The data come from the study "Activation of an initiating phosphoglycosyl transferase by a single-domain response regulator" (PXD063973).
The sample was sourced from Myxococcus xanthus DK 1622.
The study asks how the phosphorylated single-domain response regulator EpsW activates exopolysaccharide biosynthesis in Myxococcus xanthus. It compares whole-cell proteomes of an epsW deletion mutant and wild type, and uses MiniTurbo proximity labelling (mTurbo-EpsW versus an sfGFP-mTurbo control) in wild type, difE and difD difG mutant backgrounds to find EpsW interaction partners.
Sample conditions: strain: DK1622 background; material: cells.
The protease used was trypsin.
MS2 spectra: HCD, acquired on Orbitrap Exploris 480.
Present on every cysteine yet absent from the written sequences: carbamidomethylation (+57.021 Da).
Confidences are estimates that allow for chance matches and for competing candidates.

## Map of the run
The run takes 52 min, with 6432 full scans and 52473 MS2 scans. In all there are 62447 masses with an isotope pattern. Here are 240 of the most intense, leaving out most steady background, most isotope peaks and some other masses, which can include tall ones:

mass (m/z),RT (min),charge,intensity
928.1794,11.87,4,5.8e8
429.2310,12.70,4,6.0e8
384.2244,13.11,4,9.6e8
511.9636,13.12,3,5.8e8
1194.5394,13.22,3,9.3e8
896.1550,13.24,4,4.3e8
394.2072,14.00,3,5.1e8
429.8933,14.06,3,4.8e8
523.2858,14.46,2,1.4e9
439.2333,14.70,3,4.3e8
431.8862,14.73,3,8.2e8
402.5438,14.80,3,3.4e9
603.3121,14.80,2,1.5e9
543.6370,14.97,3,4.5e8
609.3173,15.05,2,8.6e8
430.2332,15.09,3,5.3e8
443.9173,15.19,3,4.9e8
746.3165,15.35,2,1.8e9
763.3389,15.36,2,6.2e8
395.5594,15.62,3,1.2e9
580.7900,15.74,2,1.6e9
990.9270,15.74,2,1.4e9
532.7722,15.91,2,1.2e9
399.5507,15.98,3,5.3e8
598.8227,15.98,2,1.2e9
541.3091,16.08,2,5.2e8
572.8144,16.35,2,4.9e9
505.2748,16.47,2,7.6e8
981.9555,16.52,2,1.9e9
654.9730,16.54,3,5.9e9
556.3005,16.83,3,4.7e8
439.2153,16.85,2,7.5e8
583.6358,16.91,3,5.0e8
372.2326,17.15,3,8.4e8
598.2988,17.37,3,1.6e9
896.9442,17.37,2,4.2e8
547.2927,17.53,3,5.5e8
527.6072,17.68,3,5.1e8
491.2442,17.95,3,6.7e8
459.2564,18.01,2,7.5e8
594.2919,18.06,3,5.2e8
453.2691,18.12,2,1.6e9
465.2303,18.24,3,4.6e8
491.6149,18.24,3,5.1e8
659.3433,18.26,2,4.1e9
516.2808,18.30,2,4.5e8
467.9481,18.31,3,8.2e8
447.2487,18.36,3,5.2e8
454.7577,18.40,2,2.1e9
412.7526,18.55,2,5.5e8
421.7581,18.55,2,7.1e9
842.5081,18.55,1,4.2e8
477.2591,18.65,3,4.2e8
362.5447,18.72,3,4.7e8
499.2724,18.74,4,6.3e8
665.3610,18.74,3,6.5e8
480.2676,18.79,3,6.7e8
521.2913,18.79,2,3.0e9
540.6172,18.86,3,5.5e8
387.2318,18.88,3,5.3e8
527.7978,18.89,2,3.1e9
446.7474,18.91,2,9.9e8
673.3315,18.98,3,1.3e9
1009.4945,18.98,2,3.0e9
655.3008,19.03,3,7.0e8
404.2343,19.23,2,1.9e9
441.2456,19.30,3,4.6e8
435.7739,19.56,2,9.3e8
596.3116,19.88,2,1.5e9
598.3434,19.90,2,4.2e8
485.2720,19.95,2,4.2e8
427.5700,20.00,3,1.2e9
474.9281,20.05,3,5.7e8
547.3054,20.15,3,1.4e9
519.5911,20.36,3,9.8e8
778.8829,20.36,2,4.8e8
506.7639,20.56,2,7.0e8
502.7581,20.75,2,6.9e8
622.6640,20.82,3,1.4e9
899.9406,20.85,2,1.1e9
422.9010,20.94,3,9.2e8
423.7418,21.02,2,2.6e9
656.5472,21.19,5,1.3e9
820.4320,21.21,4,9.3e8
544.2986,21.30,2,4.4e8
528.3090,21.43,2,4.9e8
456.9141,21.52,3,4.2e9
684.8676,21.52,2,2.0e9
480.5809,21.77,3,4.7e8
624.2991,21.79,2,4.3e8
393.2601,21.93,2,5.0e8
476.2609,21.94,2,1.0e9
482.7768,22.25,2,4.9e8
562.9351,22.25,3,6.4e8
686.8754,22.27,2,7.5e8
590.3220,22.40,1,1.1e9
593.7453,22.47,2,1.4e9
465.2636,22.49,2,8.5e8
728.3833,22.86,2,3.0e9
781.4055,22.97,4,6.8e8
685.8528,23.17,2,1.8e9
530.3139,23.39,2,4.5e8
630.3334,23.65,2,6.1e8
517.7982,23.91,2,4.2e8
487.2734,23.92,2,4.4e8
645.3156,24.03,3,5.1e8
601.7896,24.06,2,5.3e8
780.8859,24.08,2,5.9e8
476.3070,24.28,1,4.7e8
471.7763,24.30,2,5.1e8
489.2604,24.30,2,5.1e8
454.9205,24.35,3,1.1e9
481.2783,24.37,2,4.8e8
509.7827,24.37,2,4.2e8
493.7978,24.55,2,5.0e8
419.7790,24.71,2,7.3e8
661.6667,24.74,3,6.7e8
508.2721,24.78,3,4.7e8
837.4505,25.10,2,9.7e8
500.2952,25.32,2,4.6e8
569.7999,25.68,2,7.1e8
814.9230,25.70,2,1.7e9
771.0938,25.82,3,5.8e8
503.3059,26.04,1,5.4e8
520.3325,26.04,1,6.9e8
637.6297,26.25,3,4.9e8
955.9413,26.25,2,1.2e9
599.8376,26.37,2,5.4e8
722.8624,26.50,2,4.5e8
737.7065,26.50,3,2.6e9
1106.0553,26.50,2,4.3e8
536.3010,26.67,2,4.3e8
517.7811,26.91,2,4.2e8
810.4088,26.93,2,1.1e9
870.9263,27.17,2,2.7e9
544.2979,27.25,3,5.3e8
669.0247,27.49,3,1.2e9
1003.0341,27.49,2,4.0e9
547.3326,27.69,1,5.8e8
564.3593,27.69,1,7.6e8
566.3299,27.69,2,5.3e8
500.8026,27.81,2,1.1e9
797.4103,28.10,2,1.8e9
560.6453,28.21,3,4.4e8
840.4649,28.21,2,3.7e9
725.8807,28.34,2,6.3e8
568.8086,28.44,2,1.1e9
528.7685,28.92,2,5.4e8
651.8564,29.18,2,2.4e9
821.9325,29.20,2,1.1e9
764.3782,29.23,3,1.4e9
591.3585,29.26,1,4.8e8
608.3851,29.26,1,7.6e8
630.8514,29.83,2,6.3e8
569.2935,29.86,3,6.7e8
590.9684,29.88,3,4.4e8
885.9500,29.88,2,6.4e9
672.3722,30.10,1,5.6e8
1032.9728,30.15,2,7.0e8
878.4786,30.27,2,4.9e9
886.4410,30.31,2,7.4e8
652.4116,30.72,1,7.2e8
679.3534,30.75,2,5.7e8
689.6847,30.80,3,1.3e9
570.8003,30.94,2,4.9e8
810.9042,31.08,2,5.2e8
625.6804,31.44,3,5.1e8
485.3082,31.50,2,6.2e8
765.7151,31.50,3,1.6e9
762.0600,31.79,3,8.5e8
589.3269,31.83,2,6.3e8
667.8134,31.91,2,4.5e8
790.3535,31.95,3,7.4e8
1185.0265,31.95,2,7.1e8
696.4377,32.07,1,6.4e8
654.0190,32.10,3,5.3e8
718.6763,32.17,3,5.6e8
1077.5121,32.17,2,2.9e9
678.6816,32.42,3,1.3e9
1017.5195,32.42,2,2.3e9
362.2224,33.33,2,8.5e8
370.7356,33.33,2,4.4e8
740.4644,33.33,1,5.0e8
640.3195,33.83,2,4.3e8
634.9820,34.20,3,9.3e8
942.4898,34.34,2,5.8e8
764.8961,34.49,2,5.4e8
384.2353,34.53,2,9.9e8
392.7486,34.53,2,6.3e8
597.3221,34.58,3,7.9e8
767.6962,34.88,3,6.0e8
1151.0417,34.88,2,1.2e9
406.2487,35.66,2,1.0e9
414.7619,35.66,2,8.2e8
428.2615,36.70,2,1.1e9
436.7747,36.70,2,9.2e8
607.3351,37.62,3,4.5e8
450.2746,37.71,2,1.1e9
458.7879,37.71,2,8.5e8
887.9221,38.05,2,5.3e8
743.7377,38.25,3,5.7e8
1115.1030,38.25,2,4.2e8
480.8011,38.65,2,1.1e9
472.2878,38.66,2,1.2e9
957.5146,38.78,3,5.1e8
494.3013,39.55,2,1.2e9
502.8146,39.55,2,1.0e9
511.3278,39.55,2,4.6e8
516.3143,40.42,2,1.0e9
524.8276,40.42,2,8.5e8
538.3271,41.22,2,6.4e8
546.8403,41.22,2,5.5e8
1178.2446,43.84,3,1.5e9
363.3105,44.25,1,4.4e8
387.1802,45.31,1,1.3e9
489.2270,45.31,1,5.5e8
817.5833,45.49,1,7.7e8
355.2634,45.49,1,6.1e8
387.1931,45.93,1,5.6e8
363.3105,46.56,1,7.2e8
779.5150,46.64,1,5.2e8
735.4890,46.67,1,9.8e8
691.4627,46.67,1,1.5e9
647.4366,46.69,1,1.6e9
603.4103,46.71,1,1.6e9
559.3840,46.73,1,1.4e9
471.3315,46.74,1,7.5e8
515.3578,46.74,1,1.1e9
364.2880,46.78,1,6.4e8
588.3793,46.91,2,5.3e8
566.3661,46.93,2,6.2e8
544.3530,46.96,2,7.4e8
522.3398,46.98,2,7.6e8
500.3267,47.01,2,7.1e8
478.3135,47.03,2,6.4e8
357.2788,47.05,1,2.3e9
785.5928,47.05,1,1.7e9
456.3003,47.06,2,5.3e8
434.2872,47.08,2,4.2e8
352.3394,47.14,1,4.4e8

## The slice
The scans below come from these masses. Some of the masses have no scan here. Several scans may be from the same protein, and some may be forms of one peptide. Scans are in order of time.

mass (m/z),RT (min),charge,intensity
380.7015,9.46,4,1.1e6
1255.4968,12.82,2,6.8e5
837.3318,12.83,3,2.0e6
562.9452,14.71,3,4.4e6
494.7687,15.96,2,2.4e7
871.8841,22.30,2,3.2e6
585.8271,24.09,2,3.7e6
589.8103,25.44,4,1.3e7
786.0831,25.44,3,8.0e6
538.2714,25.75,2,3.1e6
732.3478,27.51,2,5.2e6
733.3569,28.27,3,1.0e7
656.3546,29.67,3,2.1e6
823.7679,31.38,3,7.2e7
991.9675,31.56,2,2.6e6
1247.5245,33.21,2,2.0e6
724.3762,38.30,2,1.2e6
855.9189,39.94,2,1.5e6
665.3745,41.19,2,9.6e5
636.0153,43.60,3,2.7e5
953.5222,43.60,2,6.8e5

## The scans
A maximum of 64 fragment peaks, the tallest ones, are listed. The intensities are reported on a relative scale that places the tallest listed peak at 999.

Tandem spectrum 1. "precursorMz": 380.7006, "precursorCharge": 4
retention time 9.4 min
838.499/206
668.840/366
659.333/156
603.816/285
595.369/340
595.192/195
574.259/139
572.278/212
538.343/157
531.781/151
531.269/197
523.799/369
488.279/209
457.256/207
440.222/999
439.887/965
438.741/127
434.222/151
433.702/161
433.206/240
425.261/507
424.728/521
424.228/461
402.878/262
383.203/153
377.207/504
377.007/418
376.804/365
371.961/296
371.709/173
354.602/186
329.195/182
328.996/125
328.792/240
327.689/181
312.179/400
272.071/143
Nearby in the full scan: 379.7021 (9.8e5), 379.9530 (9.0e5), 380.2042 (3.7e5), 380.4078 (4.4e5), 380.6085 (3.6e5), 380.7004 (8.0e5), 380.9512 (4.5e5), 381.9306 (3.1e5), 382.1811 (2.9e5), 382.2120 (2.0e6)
Assignment: AIECAHDKGIIHR, 0.99
Fragment matches: 312.179 -> y2; 425.261 -> y3; 538.343 -> y4; 595.369 -> y5; 838.499 -> y7; 488.279 -> y8²⁺; 523.799 -> y9²⁺; 603.816 -> y10²⁺; 402.878 -> y10³⁺; 659.333 -> y11-H2O²⁺

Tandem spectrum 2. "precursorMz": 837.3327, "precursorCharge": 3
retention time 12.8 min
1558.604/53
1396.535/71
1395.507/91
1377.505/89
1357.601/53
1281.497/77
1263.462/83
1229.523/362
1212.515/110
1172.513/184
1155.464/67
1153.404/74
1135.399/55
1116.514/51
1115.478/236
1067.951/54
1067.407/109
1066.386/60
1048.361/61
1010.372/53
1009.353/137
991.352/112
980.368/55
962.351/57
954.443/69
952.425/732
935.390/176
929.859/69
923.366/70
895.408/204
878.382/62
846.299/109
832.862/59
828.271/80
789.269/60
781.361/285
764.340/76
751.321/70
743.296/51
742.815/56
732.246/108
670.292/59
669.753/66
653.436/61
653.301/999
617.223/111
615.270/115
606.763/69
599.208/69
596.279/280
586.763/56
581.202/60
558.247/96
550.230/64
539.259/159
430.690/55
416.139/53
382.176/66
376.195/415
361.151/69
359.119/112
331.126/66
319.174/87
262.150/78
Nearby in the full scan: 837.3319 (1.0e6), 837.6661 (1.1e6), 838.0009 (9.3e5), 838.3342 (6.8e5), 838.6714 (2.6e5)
Assignment: GGDEGGGSDGGYGSQGGYGNQGGYGGSR, 0.99
Fragment matches: 262.150 -> y2; 319.174 -> y3; 376.195 -> y4; 539.259 -> y5; 596.279 -> y6; 653.301 -> y7; 781.361 -> y8; 895.408 -> y9; 952.425 -> y10; 1115.478 -> y11; 558.247 -> y11²⁺; 1172.513 -> y12; 586.763 -> y12²⁺; 1229.523 -> y13; 615.270 -> y13²⁺; 1357.601 -> y14; 751.321 -> y16²⁺; 832.862 -> y17²⁺; 359.119 -> b4; 416.139 -> b5; 617.223 -> b8; 732.246 -> b9; 789.269 -> b10; 846.299 -> b11; 1009.353 -> b12; 1066.386 -> b13; 1153.404 -> b14; 1395.507 -> b17; 764.340 -> y8-NH3; 382.176 -> y8-H2O²⁺; 878.382 -> y9-NH3; 935.390 -> y10-NH3; 1155.464 -> y12-NH3; 1212.515 -> y13-NH3; 606.763 -> y13-NH3²⁺; 670.292 -> y14-H2O²⁺; 742.815 -> y16-NH3²⁺; 599.208 -> b8-H2O; 828.271 -> b11-H2O; 991.352 -> b12-H2O; 1048.361 -> b13-H2O; 1135.399 -> b14-H2O; 1263.462 -> b15-H2O; 1377.505 -> b17-H2O; 331.126 -> a4

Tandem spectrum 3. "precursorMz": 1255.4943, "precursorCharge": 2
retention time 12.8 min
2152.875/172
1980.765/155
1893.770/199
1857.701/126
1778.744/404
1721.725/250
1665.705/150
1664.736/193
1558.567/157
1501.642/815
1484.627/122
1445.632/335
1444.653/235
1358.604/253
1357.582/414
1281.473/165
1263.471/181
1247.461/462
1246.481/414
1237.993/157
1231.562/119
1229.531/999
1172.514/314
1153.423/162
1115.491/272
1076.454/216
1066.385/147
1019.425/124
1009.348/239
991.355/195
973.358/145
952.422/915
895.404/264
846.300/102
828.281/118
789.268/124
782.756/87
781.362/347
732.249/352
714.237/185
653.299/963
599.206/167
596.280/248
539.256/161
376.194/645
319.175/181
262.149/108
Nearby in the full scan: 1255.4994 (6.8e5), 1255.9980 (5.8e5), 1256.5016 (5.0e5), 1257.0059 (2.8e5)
The same neutral mass as scan 2, at another charge and at about the same time. Shared peaks include that scan's y7, y8, y9, y10, y11, y12, y13 and y14.
Assignment: GGDEGGGSDGGYGSQGGYGNQGGYGGSR, 0.99
Fragment matches: 262.149 -> y2; 319.175 -> y3; 376.194 -> y4; 539.256 -> y5; 596.280 -> y6; 653.299 -> y7; 781.362 -> y8; 895.404 -> y9; 952.422 -> y10; 1115.491 -> y11; 1172.514 -> y12; 1229.531 -> y13; 1357.582 -> y14; 1501.642 -> y16; 1664.736 -> y17; 1721.725 -> y18; 1778.744 -> y19; 1893.770 -> y20; 1019.425 -> y22²⁺; 1076.454 -> y24²⁺; 732.249 -> b9; 789.268 -> b10; 846.300 -> b11; 1009.348 -> b12; 1066.385 -> b13; 1153.423 -> b14; 1281.473 -> b15; 1558.567 -> b18; 1857.701 -> b21; 1484.627 -> y16-NH3; 599.206 -> b8-H2O; 714.237 -> b9-H2O; 828.281 -> b11-H2O; 991.355 -> b12-H2O; 1263.471 -> b15-H2O; 1246.481 -> prec-H2O²⁺

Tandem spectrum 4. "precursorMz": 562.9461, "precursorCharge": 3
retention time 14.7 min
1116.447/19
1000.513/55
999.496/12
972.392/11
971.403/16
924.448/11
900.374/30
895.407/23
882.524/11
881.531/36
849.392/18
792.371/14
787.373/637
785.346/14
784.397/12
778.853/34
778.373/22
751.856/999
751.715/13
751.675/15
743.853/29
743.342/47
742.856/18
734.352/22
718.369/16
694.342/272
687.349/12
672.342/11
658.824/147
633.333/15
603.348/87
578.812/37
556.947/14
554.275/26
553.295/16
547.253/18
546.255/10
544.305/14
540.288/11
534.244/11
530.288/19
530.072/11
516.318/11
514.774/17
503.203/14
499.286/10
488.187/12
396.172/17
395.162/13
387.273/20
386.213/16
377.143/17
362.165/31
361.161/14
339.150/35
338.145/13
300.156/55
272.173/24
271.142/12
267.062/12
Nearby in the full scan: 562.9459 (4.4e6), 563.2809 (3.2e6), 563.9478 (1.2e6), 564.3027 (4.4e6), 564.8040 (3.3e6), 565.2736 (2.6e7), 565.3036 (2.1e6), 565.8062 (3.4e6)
Assignment: LADACRPANDSELVR, 0.99
Fragment matches: 387.273 -> y3; 516.318 -> y4; 603.348 -> y5; 718.369 -> y6; 1000.513 -> y9; 578.812 -> y10²⁺; 658.824 -> y11²⁺; 694.342 -> y12²⁺; 751.856 -> y13²⁺; 787.373 -> y14²⁺; 300.156 -> b3; 499.286 -> y4-NH3; 742.856 -> y13-H2O²⁺; 743.342 -> y13-NH3²⁺; 778.373 -> y14-H2O²⁺; 556.947 -> prec-H2O³⁺; 503.203 -> int(DACR)

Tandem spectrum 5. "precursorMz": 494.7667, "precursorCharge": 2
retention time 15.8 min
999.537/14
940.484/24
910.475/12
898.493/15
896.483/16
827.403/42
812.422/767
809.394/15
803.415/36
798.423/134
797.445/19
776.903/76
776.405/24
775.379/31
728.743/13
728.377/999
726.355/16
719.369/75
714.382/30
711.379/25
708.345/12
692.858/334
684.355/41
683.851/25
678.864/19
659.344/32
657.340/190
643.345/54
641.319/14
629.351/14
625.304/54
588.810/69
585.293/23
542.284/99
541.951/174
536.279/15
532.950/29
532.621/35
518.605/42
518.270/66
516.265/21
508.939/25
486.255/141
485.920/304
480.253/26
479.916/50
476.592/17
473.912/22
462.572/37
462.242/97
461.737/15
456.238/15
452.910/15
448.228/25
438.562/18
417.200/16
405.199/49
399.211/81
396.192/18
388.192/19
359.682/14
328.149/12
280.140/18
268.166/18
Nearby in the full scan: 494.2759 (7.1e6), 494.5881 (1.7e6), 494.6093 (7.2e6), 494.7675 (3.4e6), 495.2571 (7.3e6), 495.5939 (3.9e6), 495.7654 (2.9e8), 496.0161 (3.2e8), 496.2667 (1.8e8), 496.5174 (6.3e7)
Assignment: unknown

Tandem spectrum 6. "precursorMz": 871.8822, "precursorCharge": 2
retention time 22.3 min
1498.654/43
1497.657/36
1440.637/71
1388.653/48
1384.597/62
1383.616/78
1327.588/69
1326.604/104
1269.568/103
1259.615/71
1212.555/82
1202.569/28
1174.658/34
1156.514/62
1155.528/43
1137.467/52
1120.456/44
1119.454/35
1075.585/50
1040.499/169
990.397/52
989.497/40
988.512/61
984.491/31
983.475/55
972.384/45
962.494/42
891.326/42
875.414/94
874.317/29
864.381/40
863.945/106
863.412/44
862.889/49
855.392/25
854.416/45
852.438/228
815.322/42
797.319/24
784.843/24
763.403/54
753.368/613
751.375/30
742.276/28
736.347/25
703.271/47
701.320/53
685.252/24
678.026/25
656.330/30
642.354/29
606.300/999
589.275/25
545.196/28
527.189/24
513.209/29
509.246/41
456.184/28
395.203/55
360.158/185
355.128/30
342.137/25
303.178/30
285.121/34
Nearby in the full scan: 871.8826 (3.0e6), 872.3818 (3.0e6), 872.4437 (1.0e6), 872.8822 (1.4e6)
Assignment: ASSGGGGGGDGMVFPNYGR, 0.99
Fragment matches: 395.203 -> y3; 509.246 -> y4; 606.300 -> y5; 753.368 -> y6; 852.438 -> y7; 983.475 -> y8; 1040.499 -> y9; 1155.528 -> y10; 1212.555 -> y11; 1269.568 -> y12; 1326.604 -> y13; 1383.616 -> y14; 1440.637 -> y15; 1497.657 -> y16; 703.271 -> b10; 891.326 -> b12; 990.397 -> b13; 1137.467 -> b14; 589.275 -> y5-NH3; 736.347 -> y6-NH3; 285.121 -> b4-H2O; 342.137 -> b5-H2O; 456.184 -> b7-H2O; 513.209 -> b8-H2O; 685.252 -> b10-H2O; 742.276 -> b11-H2O; 972.384 -> b13-H2O; 1119.454 -> b14-H2O; 862.889 -> prec-H2O²⁺; 1120.456 -> b14-H2O isotope; 1498.654 -> y16 isotope

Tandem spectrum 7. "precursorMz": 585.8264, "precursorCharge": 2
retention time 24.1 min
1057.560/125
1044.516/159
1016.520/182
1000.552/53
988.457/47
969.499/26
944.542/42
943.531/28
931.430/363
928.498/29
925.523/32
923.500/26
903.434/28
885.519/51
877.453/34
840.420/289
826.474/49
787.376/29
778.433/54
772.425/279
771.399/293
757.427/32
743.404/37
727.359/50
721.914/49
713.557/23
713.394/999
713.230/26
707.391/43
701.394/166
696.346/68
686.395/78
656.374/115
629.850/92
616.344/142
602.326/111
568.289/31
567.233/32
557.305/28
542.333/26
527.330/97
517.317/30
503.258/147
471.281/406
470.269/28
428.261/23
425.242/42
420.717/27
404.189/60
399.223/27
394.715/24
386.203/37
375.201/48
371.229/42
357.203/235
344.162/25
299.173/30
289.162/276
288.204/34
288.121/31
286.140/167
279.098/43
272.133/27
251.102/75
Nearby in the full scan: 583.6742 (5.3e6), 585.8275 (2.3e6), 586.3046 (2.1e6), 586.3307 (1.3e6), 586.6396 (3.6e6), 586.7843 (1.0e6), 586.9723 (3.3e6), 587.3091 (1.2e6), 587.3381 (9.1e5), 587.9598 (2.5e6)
Assignment: IGDLAVNIAER, 0.99
Fragment matches: 375.201 -> y3; 602.326 -> y5; 701.394 -> y6; 772.425 -> y7; 885.519 -> y8; 1000.552 -> y9; 1057.560 -> y10; 286.140 -> b3; 399.223 -> b4; 470.269 -> b5; 778.433 -> b8-H2O; 371.229 -> a4
Likely co-fragmented peptide: ARVTVEDCLPLVDNR [z=3] - 289.162 -> y2; 404.189 -> y3; 428.261 -> b4; 503.258 -> y4; 527.330 -> b5; 616.344 -> y5; 656.374 -> b6; 713.394 -> y6; 771.399 -> b7; 826.474 -> y7; 931.430 -> b8; 1044.516 -> b9

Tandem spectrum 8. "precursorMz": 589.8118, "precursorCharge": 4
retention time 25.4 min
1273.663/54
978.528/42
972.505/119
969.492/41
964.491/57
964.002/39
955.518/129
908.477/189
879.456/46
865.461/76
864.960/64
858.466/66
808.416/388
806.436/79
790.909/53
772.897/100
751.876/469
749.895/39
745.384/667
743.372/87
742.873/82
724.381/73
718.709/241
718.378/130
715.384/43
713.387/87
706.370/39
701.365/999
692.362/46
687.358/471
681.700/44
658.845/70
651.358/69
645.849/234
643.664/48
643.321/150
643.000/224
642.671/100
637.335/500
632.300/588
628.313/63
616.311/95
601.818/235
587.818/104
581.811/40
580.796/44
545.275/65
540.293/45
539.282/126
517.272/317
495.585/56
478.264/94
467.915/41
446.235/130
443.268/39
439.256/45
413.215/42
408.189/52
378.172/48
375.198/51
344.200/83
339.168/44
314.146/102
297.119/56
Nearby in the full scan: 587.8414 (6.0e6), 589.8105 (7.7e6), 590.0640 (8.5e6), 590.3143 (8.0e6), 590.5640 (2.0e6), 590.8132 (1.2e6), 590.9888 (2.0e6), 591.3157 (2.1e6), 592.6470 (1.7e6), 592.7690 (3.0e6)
Assignment: GLATAVSHHGTGLAQPLLDAAEAR, 0.90
Fragment matches: 375.198 -> y3; 446.235 -> y4; 517.272 -> y5; 632.300 -> y6; 745.384 -> y7; 858.466 -> y8; 955.518 -> y9; 478.264 -> y9²⁺; 713.387 -> y14²⁺; 545.275 -> b12²⁺; 601.818 -> b13²⁺; 1273.663 -> b14; 637.335 -> b14²⁺; 701.365 -> b15²⁺; 467.915 -> b15³⁺; 749.895 -> b16²⁺; 806.436 -> b17²⁺; 692.362 -> b15-H2O²⁺; 439.256 -> int(PLLD)

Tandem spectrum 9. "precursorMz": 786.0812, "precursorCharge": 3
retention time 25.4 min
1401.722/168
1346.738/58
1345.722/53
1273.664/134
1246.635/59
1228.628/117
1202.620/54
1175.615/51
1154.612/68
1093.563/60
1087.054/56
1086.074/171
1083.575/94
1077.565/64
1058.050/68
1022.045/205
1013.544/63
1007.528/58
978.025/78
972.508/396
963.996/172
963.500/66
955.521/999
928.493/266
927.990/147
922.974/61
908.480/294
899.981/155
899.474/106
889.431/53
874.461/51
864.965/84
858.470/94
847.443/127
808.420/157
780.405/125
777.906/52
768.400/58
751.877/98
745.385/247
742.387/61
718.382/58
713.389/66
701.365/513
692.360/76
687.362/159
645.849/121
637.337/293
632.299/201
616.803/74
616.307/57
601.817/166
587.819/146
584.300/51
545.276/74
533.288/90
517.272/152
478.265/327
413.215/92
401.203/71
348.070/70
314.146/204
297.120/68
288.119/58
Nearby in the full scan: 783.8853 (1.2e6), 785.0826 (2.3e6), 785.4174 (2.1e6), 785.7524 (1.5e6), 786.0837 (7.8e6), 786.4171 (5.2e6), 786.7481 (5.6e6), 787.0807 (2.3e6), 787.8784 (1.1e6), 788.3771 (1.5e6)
Same neutral mass as scan 8, in a different charge state and at about the same time. Recurring here: scan 8's b15²⁺, y5, y6, y7, y8, y9, y9²⁺ and y14²⁺.
Assignment: GLATAVSHHGTGLAQPLLDAAEAR, 0.98
Fragment matches: 517.272 -> y5; 632.299 -> y6; 745.385 -> y7; 858.470 -> y8; 955.521 -> y9; 478.265 -> y9²⁺; 1083.575 -> y10; 1154.612 -> y11; 713.389 -> y14²⁺; 1007.528 -> y20²⁺; 1058.050 -> y21²⁺; 1093.563 -> y22²⁺; 874.461 -> b9; 545.276 -> b12²⁺; 1202.620 -> b13; 601.817 -> b13²⁺; 1273.664 -> b14; 637.337 -> b14²⁺; 1401.722 -> b15; 701.365 -> b15²⁺; 533.288 -> y10-H2O²⁺; 963.500 -> y19-NH3²⁺; 692.360 -> b15-H2O²⁺; 780.405 -> prec-NH3³⁺

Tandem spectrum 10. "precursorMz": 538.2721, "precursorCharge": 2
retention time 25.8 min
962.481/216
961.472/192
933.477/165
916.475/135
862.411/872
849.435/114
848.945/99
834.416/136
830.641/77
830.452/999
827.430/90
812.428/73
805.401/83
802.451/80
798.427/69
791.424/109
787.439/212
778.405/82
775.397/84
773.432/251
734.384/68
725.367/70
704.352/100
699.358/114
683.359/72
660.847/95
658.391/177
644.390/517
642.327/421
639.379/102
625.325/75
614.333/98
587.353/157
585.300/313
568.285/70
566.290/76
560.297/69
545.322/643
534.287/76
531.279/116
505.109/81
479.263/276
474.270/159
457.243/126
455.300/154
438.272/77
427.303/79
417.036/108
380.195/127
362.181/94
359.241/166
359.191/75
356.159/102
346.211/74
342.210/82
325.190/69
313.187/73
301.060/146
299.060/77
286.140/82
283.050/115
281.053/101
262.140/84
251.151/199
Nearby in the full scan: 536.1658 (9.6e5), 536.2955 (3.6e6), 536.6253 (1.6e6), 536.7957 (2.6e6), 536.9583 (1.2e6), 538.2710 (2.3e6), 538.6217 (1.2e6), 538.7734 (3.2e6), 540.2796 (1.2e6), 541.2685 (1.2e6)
Assignment: GGMGEVWLAR, 0.99
Fragment matches: 359.241 -> y3; 545.322 -> y4; 644.390 -> y5; 773.432 -> y6; 830.452 -> y7; 286.140 -> int(GEV)

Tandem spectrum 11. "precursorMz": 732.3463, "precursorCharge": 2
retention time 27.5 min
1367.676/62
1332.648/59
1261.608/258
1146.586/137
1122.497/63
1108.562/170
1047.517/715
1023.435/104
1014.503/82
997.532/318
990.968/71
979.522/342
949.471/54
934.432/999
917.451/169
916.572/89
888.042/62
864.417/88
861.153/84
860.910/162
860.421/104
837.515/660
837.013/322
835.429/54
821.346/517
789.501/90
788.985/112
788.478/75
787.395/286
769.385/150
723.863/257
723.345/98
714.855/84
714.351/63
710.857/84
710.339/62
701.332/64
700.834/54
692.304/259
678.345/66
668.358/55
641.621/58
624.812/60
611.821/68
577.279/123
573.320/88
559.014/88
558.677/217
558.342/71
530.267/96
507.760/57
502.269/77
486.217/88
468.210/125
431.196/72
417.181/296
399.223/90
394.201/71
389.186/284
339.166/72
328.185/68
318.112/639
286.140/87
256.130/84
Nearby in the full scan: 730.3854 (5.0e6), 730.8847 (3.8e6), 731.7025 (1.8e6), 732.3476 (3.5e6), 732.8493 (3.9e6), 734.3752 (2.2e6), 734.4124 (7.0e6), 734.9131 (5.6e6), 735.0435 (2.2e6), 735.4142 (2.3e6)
Assignment: MADVILEDCLER, 0.99
Fragment matches: 577.279 -> y4; 692.304 -> y5; 821.346 -> y6; 934.432 -> y7; 1047.517 -> y8; 1146.586 -> y9; 1261.608 -> y10; 1332.648 -> y11; 318.112 -> b3; 417.181 -> b4; 530.267 -> b5; 389.186 -> a4; 502.269 -> a5; 723.345 -> prec-H2O²⁺; 286.140 -> int(ADV); 328.185 -> int(DVI); 399.223 -> int(ADVI)

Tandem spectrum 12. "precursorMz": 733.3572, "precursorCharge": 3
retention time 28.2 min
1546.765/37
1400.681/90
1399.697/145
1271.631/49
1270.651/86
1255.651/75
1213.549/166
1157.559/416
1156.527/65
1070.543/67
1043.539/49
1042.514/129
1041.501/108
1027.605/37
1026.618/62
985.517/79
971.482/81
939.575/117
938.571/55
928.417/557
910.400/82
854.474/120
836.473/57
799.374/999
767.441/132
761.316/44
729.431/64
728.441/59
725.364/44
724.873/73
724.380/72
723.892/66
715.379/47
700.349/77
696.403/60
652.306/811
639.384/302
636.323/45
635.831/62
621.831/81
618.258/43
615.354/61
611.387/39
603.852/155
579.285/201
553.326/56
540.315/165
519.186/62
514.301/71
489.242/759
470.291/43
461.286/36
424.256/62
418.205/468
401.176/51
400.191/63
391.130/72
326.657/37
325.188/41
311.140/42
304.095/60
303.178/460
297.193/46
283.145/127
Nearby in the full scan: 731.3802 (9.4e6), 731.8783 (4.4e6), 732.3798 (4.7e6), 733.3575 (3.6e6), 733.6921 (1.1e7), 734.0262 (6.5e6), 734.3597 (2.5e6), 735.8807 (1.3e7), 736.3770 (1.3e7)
Assignment: SKGGPIVGASMGDLEFYAN[Deamidated]GAR, 0.98
Fragment matches: 303.178 -> y3; 418.205 -> y4; 489.242 -> y5; 652.306 -> y6; 326.657 -> y6²⁺; 799.374 -> y7; 400.191 -> y7²⁺; 928.417 -> y8; 1041.501 -> y9; 1156.527 -> y10; 1213.549 -> y11; 540.315 -> b6; 639.384 -> b7; 696.403 -> b8; 767.441 -> b9; 854.474 -> b10; 985.517 -> b11; 1157.559 -> b13; 579.285 -> b13²⁺; 1270.651 -> b14; 635.831 -> b14²⁺; 1399.697 -> b15; 700.349 -> b15²⁺; 1546.765 -> b16; 401.176 -> y4-NH3; 910.400 -> y8-H2O; 611.387 -> a7; 283.145 -> int(FY-CO); 304.095 -> int(MGD); 311.140 -> int(FY); 325.188 -> int(GGPI); 391.130 -> int(SMGD); 1042.514 -> y9 isotope

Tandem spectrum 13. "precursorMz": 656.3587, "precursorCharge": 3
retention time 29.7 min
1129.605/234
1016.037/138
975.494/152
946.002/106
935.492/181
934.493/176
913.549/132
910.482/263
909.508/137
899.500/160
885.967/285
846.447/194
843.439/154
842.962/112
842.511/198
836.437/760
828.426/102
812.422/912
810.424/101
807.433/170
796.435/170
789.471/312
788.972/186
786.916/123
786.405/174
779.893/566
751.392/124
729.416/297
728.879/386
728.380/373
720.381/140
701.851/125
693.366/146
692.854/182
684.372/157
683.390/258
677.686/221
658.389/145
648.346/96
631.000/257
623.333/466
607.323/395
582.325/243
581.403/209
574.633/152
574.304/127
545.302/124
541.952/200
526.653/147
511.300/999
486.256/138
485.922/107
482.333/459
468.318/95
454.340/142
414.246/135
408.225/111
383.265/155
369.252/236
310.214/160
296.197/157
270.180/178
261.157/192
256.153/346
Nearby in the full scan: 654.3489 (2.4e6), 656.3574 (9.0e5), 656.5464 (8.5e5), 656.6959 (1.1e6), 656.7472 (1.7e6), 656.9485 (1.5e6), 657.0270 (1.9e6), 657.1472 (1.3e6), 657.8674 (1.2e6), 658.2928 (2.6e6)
Assignment: VPVLGVCLGHQSIGAAFGGK, 0.99
Fragment matches: 261.157 -> y3; 408.225 -> y4; 607.323 -> y7; 807.433 -> y9; 935.492 -> y10; 701.851 -> y14²⁺; 751.392 -> y15²⁺; 779.893 -> y16²⁺; 836.437 -> y17²⁺; 885.967 -> y18²⁺; 934.493 -> y19²⁺; 623.333 -> y19³⁺; 296.197 -> b3; 692.854 -> y14-H2O²⁺; 270.180 -> int(VLG); 310.214 -> int(PVL); 369.252 -> int(VLGV)
Likely co-fragmented peptide: RGQGPETTIVHHAAPAPVAASVGVEYTAPAAPR [z=5] - 414.246 -> y4; 511.300 -> y5; 846.447 -> y8; 975.494 -> y9

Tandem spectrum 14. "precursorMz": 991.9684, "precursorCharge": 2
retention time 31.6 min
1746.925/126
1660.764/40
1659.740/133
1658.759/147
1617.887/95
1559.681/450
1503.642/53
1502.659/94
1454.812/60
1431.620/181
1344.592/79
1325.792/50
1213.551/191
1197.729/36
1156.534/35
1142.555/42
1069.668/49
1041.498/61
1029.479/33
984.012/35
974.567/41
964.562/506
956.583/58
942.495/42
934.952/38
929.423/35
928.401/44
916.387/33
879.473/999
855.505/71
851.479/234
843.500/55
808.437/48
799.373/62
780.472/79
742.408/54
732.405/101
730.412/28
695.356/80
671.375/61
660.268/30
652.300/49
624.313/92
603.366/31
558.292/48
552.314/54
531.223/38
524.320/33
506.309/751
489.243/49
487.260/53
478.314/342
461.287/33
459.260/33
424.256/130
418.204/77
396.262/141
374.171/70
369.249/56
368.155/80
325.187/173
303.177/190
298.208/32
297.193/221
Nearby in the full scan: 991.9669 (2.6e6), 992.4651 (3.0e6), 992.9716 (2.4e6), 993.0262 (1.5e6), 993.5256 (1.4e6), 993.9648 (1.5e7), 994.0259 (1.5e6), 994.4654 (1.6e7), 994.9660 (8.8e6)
Against scan 12, the neutral mass is about 215.13 Da lighter. The peaks in common include that scan's y3, y4, y5, y6, y7, y9, y10 and y11. Moved by the same mass: scan 12's b6 to 325.187 (b4 here), b7 to 424.256 (b5 here), b9 to 552.314 (b7 here).
Assignment: GGPIVGASMGDLEFYAN[Deamidated]GAR, 0.99
Fragment matches: 303.177 -> y3; 418.204 -> y4; 489.243 -> y5; 652.300 -> y6; 799.373 -> y7; 1041.498 -> y9; 1156.534 -> y10; 1213.551 -> y11; 1344.592 -> y12; 1431.620 -> y13; 1502.659 -> y14; 1559.681 -> y15; 1658.759 -> y16; 934.952 -> y18²⁺; 325.187 -> b4; 424.256 -> b5; 552.314 -> b7; 297.193 -> a4; 396.262 -> a5; 524.320 -> a7

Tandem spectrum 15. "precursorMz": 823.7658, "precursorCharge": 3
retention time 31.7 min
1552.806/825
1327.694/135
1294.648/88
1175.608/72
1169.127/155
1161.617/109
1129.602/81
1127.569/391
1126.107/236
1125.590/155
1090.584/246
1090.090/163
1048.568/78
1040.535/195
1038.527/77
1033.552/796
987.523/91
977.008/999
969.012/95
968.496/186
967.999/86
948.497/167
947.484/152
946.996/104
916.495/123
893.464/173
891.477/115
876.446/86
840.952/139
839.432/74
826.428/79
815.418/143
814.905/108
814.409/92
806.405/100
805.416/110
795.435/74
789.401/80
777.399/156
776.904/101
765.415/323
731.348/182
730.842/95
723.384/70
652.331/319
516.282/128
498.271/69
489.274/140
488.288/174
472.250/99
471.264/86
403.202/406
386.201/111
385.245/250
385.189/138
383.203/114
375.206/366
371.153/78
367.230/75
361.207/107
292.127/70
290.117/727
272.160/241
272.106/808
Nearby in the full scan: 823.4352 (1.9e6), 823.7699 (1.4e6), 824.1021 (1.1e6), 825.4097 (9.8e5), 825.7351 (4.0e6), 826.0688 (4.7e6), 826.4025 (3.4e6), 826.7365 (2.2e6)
Assignment: no confident match
Seems to contain ions of: MSALLGNTKPGASLSFQLYQDVK [z=3] - 290.117 -> b3; 361.207 -> y3; 403.202 -> b4; 516.282 -> b5; 652.331 -> y5; 765.415 -> y6; 916.495 -> b9; 1040.535 -> y8; 1127.569 -> y9; 1327.694 -> y11; 1552.806 -> y14

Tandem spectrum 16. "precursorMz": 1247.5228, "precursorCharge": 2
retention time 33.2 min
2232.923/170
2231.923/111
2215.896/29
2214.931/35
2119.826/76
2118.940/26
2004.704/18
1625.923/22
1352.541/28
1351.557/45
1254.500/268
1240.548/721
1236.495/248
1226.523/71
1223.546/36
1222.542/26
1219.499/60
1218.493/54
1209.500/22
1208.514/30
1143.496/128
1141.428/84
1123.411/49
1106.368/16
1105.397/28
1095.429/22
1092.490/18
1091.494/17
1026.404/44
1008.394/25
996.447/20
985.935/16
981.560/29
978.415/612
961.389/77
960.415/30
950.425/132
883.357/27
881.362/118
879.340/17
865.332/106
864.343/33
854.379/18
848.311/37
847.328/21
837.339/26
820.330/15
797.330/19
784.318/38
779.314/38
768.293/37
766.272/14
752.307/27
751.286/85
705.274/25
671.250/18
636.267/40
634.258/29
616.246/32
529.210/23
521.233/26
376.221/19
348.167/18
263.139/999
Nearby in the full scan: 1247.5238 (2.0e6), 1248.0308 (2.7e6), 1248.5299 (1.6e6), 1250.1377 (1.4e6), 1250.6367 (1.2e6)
Assignment: GGGGFGGGSYGGDDIPPPNDDDNIPF, 0.90
Fragment matches: 263.139 -> y2; 376.221 -> y3; 1143.496 -> y10; 1240.548 -> y11; 634.258 -> b9; 797.330 -> b10; 1026.404 -> b13; 1141.428 -> b14; 1254.500 -> b15; 1351.557 -> b16; 2231.923 -> b24; 1222.542 -> y11-H2O; 529.210 -> b8-H2O; 616.246 -> b9-H2O; 779.314 -> b10-H2O; 1008.394 -> b13-H2O; 1123.411 -> b14-H2O; 1236.495 -> b15-H2O; 521.233 -> int(PPPND); 636.267 -> int(PPPNDD); 1223.546 -> y11-H2O isotope; 2232.923 -> b24 isotope

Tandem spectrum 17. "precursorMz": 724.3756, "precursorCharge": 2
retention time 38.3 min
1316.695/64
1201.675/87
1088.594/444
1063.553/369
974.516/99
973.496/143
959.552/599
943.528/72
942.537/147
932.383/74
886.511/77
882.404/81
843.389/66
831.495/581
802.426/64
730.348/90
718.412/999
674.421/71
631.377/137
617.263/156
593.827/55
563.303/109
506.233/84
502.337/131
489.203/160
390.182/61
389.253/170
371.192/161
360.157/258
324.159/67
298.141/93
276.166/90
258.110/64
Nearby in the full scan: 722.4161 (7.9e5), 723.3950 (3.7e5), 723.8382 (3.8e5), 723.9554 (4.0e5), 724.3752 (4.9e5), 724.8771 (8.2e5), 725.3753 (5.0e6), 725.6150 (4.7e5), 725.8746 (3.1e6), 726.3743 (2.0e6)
Assignment: MDLEQISEILTR, 0.99
Fragment matches: 276.166 -> y2; 389.253 -> y3; 502.337 -> y4; 631.377 -> y5; 718.412 -> y6; 831.495 -> y7; 959.552 -> y8; 1088.594 -> y9; 1201.675 -> y10; 1316.695 -> y11; 360.157 -> b3; 489.203 -> b4; 617.263 -> b5; 730.348 -> b6; 942.537 -> y8-NH3; 258.110 -> int(EQ); 371.192 -> int(LEQ)

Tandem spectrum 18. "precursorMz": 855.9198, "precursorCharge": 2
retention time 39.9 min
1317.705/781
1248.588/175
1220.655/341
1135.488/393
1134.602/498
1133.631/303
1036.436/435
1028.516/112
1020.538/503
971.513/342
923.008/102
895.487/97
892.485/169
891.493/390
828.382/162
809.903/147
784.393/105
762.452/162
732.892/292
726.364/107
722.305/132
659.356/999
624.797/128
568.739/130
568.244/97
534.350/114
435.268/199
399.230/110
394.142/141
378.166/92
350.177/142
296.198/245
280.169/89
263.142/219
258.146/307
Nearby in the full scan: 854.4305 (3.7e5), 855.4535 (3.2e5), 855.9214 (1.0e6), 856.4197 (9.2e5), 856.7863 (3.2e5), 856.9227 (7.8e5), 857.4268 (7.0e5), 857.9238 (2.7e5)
Assignment: MDFPSLEEEVVFLR, 0.99
Fragment matches: 435.268 -> y3; 762.452 -> y6; 891.493 -> y7; 1020.538 -> y8; 1133.631 -> y9; 1220.655 -> y10; 1317.705 -> y11; 659.356 -> y11²⁺; 732.892 -> y12²⁺; 394.142 -> b3

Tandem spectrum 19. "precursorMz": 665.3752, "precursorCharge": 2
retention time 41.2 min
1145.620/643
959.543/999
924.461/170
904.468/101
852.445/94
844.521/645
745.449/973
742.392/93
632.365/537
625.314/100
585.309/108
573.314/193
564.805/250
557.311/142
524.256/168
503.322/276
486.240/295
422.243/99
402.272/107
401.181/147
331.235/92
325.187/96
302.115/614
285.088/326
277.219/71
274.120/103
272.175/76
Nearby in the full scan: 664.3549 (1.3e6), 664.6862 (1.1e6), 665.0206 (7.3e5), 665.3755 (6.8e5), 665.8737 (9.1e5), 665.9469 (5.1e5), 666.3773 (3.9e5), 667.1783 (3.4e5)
Assignment: ALWDVLETALAK, 0.99
Fragment matches: 331.235 -> y3; 402.272 -> y4; 503.322 -> y5; 632.365 -> y6; 745.449 -> y7; 844.521 -> y8; 959.543 -> y9; 1145.620 -> y10; 573.314 -> y10²⁺; 486.240 -> b4; 585.309 -> b5; 564.805 -> y10-NH3²⁺; 557.311 -> a5; 274.120 -> int(WD-CO); 302.115 -> int(WD); 401.181 -> int(WDV)

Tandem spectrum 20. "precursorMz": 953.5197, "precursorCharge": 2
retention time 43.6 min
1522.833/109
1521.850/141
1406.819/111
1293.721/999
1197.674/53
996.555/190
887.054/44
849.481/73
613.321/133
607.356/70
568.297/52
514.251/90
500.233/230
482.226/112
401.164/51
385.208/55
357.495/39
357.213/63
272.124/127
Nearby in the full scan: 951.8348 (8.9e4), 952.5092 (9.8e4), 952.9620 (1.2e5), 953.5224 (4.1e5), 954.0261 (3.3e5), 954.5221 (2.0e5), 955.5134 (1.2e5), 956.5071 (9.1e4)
Assignment: VGDLDLPTVFLEGYVLR, 0.90
Fragment matches: 607.356 -> y5; 849.481 -> y7; 996.555 -> y8; 1293.721 -> y11; 1406.819 -> y12; 1521.850 -> y13; 272.124 -> b3; 385.208 -> b4; 500.233 -> b5; 613.321 -> b6; 482.226 -> b5-H2O; 357.213 -> a4; 401.164 -> int(GDLD)

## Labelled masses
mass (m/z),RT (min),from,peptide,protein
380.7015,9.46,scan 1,AIECAHDKGIIHR,Serine/threonine protein kinase (Q1D5D8)
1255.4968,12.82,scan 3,GGDEGGGSDGGYGSQGGYGNQGGYGGSR,Uncharacterized protein (Q1CVW1)
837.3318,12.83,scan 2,GGDEGGGSDGGYGSQGGYGNQGGYGGSR,Uncharacterized protein (Q1CVW1)
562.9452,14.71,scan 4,LADACRPANDSELVR,Serine/threonine protein kinase (A0AAE6KVG6)
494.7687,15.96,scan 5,unknown,-
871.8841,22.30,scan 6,ASSGGGGGGDGMVFPNYGR,Uncharacterized protein (Q1CVW1)
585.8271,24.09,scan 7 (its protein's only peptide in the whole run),IGDLAVNIAER,phoU (rests on one peptide)
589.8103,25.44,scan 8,GLATAVSHHGTGLAQPLLDAAEAR,"Acetyltransferase, GNAT family (Q1DG28)"
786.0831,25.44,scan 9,GLATAVSHHGTGLAQPLLDAAEAR,"Acetyltransferase, GNAT family (Q1DG28)"
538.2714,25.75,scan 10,GGMGEVWLAR,Serine/threonine protein kinase (Q1D5D8)
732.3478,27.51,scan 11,MADVILEDCLER,Serine/threonine protein kinase (A0AAE6KVG6)
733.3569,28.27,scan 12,SKGGPIVGASMGDLEFYAN[Deamidated]GAR,Uncharacterized protein (Q1CVW1)
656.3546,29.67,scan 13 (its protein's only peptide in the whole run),VPVLGVCLGHQSIGAAFGGK,"Anthranilate synthase, glutamine amidotransferase component (Q1CZG7) (rests on one peptide)"
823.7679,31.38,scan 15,unknown,-
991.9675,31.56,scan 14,GGPIVGASMGDLEFYAN[Deamidated]GAR,Uncharacterized protein (Q1CVW1)
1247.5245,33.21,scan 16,GGGGFGGGSYGGDDIPPPNDDDNIPF,Uncharacterized protein (Q1CVW1)
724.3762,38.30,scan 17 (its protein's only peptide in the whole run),MDLEQISEILTR,Serine hydroxymethyltransferase-like domain-containing protein (A0A7Y4IDD3) (rests on one peptide)
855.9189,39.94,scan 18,MDFPSLEEEVVFLR,Serine/threonine protein kinase (A0AAE6KVG6)
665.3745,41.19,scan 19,ALWDVLETALAK,Serine/threonine protein kinase (A0AAE6KVG6)
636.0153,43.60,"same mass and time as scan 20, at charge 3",VGDLDLPTVFLEGYVLR,"Acetyltransferase, GNAT family (Q1DG28)"
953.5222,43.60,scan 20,VGDLDLPTVFLEGYVLR,"Acetyltransferase, GNAT family (Q1DG28)"

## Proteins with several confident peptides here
- Scans 1 and 10: 2 peptides of Serine/threonine protein kinase (MXAN_3955, Q1D5D8). These scans cover residues 157-166 and 256-268 of its 727 residues.
- Scans 2, 3, 6, 12, 14 and 16: 5 peptides of Uncharacterized protein (MXAN_7354, Q1CVW1). These scans cover residues 60-100 and 131-184 of its 184 residues.
- Scans 4, 11, 18 and 19: 4 peptides of Serine/threonine protein kinase (BHS09_33425, A0AAE6KVG6). These scans cover residues 1-14, 22-33, 415-426 and 442-456 of its 502 residues.
- Scans 8, 9 and 20: 2 peptides of Acetyltransferase, GNAT family (MXAN_0112, Q1DG28). These scans cover residues 99-122 and 156-172 of its 176 residues.